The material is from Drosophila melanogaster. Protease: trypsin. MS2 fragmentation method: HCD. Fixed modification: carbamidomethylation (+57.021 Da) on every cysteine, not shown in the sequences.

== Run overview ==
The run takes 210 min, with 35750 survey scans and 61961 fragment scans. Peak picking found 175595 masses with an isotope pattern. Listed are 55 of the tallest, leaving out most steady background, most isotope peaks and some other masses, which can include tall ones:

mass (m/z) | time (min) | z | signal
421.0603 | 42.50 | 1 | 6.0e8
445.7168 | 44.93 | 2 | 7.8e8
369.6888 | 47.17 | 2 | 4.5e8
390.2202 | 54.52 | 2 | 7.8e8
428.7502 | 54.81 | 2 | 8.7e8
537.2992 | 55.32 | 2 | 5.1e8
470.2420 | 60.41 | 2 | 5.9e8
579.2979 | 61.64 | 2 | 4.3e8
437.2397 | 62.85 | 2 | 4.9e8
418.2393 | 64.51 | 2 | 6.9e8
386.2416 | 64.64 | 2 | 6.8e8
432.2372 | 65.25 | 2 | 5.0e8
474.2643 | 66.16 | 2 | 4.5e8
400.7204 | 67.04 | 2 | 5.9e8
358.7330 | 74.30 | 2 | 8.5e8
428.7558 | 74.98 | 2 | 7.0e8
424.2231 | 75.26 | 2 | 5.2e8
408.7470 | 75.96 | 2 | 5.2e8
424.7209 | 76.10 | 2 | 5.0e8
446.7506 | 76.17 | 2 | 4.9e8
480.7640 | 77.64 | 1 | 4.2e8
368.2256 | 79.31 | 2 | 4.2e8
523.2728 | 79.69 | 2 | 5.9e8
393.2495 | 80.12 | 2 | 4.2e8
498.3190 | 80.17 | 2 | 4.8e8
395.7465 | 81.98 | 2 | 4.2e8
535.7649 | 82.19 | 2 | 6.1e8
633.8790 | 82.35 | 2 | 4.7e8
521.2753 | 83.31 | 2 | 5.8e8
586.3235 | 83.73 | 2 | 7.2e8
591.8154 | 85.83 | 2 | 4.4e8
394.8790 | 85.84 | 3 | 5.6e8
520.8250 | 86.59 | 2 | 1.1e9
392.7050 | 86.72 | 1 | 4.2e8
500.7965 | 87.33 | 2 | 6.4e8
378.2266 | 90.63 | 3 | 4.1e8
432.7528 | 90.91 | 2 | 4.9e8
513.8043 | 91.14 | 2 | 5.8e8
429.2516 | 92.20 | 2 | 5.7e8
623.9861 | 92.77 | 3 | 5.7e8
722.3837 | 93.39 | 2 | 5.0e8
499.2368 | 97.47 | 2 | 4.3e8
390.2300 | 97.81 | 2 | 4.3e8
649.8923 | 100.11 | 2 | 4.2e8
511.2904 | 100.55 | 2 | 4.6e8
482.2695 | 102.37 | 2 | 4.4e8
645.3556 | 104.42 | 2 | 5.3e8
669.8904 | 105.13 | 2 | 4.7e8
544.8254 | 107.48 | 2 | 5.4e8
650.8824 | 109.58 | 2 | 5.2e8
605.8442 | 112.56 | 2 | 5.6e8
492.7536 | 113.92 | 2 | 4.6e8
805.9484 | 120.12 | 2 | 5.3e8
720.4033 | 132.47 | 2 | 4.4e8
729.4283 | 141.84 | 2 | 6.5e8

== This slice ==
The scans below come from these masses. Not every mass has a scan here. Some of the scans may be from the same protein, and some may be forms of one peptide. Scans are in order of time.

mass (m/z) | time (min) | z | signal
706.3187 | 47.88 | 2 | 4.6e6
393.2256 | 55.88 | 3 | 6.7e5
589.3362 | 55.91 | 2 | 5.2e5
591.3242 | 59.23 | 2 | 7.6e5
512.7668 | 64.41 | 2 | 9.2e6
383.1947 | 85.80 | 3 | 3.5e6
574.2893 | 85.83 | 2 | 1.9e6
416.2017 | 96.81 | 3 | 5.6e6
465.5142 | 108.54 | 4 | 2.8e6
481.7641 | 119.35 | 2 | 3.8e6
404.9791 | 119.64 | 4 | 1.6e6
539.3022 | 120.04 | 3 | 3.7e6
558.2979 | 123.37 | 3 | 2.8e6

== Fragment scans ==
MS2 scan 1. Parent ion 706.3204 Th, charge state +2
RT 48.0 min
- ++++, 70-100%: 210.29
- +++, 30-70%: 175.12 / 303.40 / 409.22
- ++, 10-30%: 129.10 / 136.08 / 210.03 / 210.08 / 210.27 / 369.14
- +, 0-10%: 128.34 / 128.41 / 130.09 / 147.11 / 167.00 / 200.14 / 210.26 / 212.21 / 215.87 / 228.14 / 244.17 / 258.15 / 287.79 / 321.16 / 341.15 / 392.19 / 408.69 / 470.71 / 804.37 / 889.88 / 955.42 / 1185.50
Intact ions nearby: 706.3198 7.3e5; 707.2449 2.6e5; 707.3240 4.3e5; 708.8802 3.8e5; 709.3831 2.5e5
Marked peaks: no ion series assigned
Leading candidate: unidentified

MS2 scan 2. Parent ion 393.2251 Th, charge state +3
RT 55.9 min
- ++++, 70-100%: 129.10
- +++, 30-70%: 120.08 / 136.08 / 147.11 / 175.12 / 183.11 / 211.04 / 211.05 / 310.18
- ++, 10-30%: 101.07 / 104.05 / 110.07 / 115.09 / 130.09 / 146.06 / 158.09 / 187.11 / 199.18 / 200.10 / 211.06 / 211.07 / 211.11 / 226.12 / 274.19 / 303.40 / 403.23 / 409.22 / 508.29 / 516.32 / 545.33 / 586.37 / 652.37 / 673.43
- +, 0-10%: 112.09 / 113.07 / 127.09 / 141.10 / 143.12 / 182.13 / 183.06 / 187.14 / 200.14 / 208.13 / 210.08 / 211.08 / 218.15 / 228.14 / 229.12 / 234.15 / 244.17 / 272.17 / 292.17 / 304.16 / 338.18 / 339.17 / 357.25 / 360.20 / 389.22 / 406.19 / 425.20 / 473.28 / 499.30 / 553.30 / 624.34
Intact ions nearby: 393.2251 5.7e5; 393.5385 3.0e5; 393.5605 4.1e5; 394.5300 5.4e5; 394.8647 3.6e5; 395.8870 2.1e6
Marked peaks:
y1-H2O	129.10
y2	310.18
y1	147.11
Y immonium	136.08
y1-NH3	130.09
y5	652.37
y7-NH3^2+	403.23
b4-H2O	409.22
a1	101.07
b5-H2O	508.29
b2-NH3	211.11
y4	553.30
b3-H2O	338.18
y3	425.20
y2-H2O	292.17
b3-NH3	339.17
a2	200.14
b2	228.14
Leading candidate: QVQAVVKDYK, firm, 99%
Protein: Elongation factor 1-gamma (eEF1gamma, Q9NJH0)

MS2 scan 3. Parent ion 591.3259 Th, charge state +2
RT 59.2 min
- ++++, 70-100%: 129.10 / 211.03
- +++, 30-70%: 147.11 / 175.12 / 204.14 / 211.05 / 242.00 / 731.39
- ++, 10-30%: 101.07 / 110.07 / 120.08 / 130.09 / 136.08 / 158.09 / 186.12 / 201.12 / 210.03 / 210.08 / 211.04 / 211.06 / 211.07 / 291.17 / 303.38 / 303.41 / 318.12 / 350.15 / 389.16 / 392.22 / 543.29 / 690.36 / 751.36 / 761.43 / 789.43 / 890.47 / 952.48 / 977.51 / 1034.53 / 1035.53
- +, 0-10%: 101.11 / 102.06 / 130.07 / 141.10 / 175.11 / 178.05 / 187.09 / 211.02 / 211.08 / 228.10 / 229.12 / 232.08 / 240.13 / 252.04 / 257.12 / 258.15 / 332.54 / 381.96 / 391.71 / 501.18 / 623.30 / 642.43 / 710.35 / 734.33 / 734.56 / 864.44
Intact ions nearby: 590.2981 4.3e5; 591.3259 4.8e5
Marked peaks:
y1-H2O	129.10
y1	147.11
y2	204.14
y3	291.17
b6	690.36
y4	392.22
y1-NH3	130.09
a7	761.43
b5	543.29
b7	789.43
y2-H2O	186.12
b9	977.51
F immonium	120.08
b8	890.47
b10	1034.53
E immonium	102.06
K immonium	101.11
Leading candidate: RVSEAFVTSGK as its M+1 isotope, firm, 99%
Protein: Glycerol-3-phosphate dehydrogenase [NAD(+)], cytoplasmic (Gpdh1, P13706)

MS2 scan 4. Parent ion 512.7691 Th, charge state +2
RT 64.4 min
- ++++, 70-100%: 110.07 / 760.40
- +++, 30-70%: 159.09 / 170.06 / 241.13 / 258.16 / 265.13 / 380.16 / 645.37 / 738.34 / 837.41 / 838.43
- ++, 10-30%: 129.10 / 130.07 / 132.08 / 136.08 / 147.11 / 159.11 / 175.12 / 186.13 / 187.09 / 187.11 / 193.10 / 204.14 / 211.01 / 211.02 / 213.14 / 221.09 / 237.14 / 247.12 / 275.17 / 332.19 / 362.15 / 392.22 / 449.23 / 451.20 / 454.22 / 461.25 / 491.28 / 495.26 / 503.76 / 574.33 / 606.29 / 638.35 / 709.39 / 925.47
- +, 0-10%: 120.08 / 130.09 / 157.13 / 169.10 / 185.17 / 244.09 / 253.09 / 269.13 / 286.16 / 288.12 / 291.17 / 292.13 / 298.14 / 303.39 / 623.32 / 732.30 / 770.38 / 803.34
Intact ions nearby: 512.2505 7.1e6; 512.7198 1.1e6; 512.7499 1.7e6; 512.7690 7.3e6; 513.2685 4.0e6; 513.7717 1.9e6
Marked peaks:
y8	838.43
y9	925.47
y2	204.14
y1-H2O	129.10
y7	709.39
y4	392.22
b2	187.11
a2	159.11
y6	638.35
y5	491.28
y1	147.11
b2-H2O	169.10
y3	291.17
y1-NH3	130.09
b3-H2O	298.14
internal SEA	288.12
F immonium	120.08
Leading candidate: VSEAFVTSGK, good, 90%
Protein: Glycerol-3-phosphate dehydrogenase [NAD(+)], cytoplasmic (Gpdh1, P13706)
Further peaks fit a co-eluting peptide: WVDQYGAGK (2+, m/z 512.25): y3 275.17, b2 286.16, y4 332.19, y5 495.26, y6 623.32, y7 738.34, y8 837.41

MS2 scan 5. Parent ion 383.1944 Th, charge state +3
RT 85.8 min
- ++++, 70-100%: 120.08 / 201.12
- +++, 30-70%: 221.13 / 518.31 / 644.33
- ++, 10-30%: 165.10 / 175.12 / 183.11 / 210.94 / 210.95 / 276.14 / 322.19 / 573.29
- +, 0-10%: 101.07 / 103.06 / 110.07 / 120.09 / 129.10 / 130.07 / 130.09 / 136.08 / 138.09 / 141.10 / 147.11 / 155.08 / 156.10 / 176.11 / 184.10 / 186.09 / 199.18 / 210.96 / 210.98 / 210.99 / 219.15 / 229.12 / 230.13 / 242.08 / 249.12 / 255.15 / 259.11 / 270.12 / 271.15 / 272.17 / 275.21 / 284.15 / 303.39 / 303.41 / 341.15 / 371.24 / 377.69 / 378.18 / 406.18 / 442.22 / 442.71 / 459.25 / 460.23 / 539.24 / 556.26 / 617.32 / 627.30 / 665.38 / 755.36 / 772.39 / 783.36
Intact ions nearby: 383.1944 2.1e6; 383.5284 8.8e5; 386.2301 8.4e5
Marked peaks:
F immonium	120.08
a2	201.12
y5	644.33
y1	175.12
y4	573.29
y2	322.19
internal FQ	276.14
y3	459.25
b2	229.12
y6-NH3^2+	378.18
H immonium	110.07
y6	772.39
y6-NH3	755.36
y5-NH3	627.30
y7^2+	460.23
Q immonium	101.07
y4-NH3	556.26
y3-NH3	442.22
y3^2+	230.13
Leading candidate: DLFQANHFR, firm, 99%
Protein: Glycerol-3-phosphate dehydrogenase [NAD(+)], cytoplasmic (Gpdh1, P13706)

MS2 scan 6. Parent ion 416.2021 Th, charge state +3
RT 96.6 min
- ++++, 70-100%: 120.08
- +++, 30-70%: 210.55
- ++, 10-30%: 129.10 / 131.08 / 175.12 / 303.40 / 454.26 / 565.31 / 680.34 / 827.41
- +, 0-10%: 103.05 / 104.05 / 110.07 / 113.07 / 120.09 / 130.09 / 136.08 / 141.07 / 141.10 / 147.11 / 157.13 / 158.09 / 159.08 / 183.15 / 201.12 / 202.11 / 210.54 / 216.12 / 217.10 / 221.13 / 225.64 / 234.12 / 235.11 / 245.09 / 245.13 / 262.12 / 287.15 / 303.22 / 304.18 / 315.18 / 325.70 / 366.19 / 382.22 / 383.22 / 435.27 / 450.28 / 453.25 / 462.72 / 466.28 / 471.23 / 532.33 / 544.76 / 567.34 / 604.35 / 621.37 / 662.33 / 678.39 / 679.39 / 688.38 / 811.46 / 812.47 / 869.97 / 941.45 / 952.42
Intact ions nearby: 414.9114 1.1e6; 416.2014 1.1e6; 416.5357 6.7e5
Marked peaks:
F immonium	120.08
y1	175.12
y5	680.34
y6	827.41
a2	131.08
y4	565.31
internal FN	262.12
y2	303.22
internal FN-CO	234.12
b2	159.08
y3	450.28
y7	941.45
y1-NH3	158.09
y7-NH3^2+	462.72
y7^2+	471.23
y3^2+	225.64
y5-H2O	662.33
b2-H2O	141.07
y8^2+	544.76
Leading candidate: GTFNFDDFKR, firm, 99%
Protein: Elongation factor 1-gamma (eEF1gamma, Q9NJH0)

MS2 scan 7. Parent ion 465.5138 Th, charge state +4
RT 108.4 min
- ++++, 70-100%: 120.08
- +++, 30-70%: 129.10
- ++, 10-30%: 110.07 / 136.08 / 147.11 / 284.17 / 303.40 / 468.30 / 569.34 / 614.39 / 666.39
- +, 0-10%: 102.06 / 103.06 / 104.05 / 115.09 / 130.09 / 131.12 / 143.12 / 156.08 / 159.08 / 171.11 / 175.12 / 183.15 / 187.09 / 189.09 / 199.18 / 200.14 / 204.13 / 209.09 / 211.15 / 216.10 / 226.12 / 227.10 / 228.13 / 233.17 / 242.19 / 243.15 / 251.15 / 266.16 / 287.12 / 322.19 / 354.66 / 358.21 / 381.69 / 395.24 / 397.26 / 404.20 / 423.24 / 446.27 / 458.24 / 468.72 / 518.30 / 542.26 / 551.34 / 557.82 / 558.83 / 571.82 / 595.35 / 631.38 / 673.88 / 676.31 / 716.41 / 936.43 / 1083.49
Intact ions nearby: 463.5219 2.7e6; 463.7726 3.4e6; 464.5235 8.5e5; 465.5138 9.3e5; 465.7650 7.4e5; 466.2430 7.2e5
Marked peaks:
F immonium	120.08
y1-H2O	129.10
H immonium	110.07
y2	284.17
y5	569.34
y1	147.11
y4	468.30
y6	716.41
y3	397.26
y1-NH3	130.09
b2-NH3	226.12
y2-H2O	266.16
internal PL-CO	183.15
internal GL-CO	143.12
internal IH	251.15
b2	243.15
internal PL	211.15
E immonium	102.06
internal GL	171.11
internal TAIH	423.24
internal AIH	322.19
b10^2+	571.82
b4-H2O	395.24
b8-NH3^2+	458.24
internal FPL	358.21
y5-H2O	551.34
Leading candidate: NKGLEDKFPLFTAIHK as its M+1 isotope, good, 90%
Protein: Glycerol-3-phosphate dehydrogenase [NAD(+)], cytoplasmic (Gpdh1, P13706)

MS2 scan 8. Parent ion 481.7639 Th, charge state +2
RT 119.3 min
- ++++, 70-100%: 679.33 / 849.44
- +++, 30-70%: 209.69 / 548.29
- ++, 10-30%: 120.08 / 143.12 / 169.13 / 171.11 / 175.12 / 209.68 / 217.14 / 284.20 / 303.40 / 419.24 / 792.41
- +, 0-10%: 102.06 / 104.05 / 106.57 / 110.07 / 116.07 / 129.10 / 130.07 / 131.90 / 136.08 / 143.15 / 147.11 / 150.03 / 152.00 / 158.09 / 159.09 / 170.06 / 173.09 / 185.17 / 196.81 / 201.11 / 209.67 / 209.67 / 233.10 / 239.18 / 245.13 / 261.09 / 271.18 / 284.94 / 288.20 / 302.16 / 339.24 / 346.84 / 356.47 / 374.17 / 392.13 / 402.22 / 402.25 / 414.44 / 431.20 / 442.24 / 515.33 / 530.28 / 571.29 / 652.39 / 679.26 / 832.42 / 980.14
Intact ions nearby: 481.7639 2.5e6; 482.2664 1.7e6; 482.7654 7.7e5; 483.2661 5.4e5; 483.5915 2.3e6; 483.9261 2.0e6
Marked peaks:
y7	849.44
y5	679.33
y4	548.29
y6	792.41
b2	171.11
y1	175.12
y3	419.24
b3	284.20
internal LM-CO	217.14
a2	143.12
internal ME	261.09
y2	288.20
internal LM	245.13
M immonium	104.05
y2-NH3	271.18
y4-H2O	530.28
y3-NH3	402.22
internal GLM	302.16
y1-NH3	158.09
E immonium	102.06
internal ME-CO	233.10
internal MEM	392.13
internal GLME	431.20
internal LME	374.17
Leading candidate: LGLMEMIR, firm, 99%
Protein: Glycerol-3-phosphate dehydrogenase [NAD(+)], cytoplasmic (Gpdh1, P13706)

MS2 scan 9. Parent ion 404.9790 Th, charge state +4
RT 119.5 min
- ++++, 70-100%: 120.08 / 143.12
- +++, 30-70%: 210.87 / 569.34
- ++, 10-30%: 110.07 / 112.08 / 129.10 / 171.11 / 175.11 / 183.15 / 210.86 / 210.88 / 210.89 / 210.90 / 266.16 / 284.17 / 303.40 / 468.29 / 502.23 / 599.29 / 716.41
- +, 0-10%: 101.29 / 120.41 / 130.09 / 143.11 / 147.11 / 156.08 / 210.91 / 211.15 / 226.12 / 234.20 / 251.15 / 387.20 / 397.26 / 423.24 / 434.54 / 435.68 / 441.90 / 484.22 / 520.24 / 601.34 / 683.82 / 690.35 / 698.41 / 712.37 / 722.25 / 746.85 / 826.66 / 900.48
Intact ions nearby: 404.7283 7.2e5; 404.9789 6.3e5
Marked peaks:
F immonium	120.08
a2	143.12
y5	569.34
H immonium	110.07
y2	284.17
y1-H2O	129.10
y6	716.41
b2	171.11
internal PL-CO	183.15
y4	468.29
y2-H2O	266.16
y1	147.11
y3	397.26
b6	690.35
internal IH	251.15
y1-NH3	130.09
internal EDKF	520.24
y6-H2O	698.41
b8	900.48
internal TAIH	423.24
internal PL	211.15
Leading candidate: GLEDKFPLFTAIHK as its M+1 isotope, firm, 99%
Protein: Glycerol-3-phosphate dehydrogenase [NAD(+)], cytoplasmic (Gpdh1, P13706)

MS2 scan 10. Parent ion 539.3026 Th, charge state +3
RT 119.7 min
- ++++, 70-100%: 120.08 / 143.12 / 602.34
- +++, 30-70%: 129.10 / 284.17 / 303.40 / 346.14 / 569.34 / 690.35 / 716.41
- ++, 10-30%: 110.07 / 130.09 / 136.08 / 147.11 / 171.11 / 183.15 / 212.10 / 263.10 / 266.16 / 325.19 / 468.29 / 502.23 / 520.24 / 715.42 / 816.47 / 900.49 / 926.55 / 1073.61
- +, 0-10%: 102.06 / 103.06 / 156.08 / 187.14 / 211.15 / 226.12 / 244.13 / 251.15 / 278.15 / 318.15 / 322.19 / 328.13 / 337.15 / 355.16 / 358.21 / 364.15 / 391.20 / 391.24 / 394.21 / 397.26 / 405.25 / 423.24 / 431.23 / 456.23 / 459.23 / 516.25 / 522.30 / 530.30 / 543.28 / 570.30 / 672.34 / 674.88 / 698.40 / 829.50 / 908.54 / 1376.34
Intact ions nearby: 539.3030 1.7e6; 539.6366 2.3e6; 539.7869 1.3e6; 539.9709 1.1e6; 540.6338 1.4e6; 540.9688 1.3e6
Marked peaks:
a2	143.12
F immonium	120.08
y1-H2O	129.10
y6	716.41
b6	690.35
y2	284.17
y5	569.34
y8	926.55
H immonium	110.07
b2	171.11
y2-H2O	266.16
y1	147.11
b8	900.49
y4	468.29
internal EDKF	520.24
y1-NH3	130.09
internal PL-CO	183.15
y9	1073.61
y7	829.50
y3	397.26
internal DKF	391.20
internal IH	251.15
b6-H2O	672.34
b5	543.28
E immonium	102.06
internal DK	244.13
y6-H2O	698.40
internal FPL	358.21
internal TAIH	423.24
y8-H2O	908.54
internal AIH	322.19
internal PLFTA	530.30
internal PL	211.15
b7^2+	394.21
Leading candidate: GLEDKFPLFTAIHK, firm, 99%
Protein: Glycerol-3-phosphate dehydrogenase [NAD(+)], cytoplasmic (Gpdh1, P13706)

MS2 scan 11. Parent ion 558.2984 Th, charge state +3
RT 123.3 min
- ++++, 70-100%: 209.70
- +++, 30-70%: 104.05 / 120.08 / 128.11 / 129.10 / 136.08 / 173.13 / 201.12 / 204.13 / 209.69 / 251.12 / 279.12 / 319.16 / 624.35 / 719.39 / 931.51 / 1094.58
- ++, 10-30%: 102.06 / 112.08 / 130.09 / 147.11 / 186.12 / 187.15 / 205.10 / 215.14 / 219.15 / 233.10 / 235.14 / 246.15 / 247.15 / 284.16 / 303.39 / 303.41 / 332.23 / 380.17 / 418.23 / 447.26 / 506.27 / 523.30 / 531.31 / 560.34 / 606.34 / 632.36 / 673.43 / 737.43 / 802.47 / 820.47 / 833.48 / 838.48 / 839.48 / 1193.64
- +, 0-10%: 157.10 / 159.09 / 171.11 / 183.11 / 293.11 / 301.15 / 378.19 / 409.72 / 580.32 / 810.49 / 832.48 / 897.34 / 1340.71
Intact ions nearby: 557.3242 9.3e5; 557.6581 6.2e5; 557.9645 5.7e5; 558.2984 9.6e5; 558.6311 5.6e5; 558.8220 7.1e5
Marked peaks:
F immonium	120.08
y9	1094.58
a2	173.13
Y immonium	136.08
y1-H2O	129.10
b2	201.12
M immonium	104.05
y8	931.51
y1	147.11
y3	332.23
y4	447.26
y7	802.47
y10	1193.64
y5	560.34
internal TMF	380.17
y1-NH3	130.09
y6	673.43
E immonium	102.06
b2-H2O	183.11
internal DGK	301.15
y11	1340.71
internal MFV	378.19
Leading candidate: VTMFVYEELIDGKK as its M+1 isotope, good, 95%
Protein: Glycerol-3-phosphate dehydrogenase [NAD(+)], cytoplasmic (Gpdh1, P13706)

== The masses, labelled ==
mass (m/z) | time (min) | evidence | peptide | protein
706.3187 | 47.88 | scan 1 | unknown | -
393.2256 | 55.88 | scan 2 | QVQAVVKDYK | eEF1gamma
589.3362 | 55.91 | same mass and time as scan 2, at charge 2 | QVQAVVKDYK | eEF1gamma
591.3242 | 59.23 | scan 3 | RVSEAFVTSGK as its M+1 isotope | Gpdh1
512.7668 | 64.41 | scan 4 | VSEAFVTSGK | Gpdh1
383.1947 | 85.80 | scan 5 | DLFQANHFR | Gpdh1
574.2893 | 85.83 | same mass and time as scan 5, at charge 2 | DLFQANHFR | Gpdh1
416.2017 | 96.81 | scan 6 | GTFNFDDFKR | eEF1gamma
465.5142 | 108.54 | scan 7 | NKGLEDKFPLFTAIHK as its M+1 isotope | Gpdh1
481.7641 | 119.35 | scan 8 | LGLMEMIR | Gpdh1
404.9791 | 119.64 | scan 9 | GLEDKFPLFTAIHK as its M+1 isotope | Gpdh1
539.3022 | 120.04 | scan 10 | GLEDKFPLFTAIHK | Gpdh1
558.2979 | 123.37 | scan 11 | VTMFVYEELIDGKK as its M+1 isotope | Gpdh1

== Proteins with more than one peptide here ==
- Scans 2 and 6: 2 peptides of Elongation factor 1-gamma (eEF1gamma, Q9NJH0). These scans cover residues 195-204 and 282-291 of its 431 residues.
- Scans 3, 4, 5, 7, 8, 9, 10 and 11: 7 peptides of Glycerol-3-phosphate dehydrogenase [NAD(+)], cytoplasmic (Gpdh1, P13706). These scans cover residues 37-50, 181-189, 232-239, 273-283 and 313-328 of its 363 residues.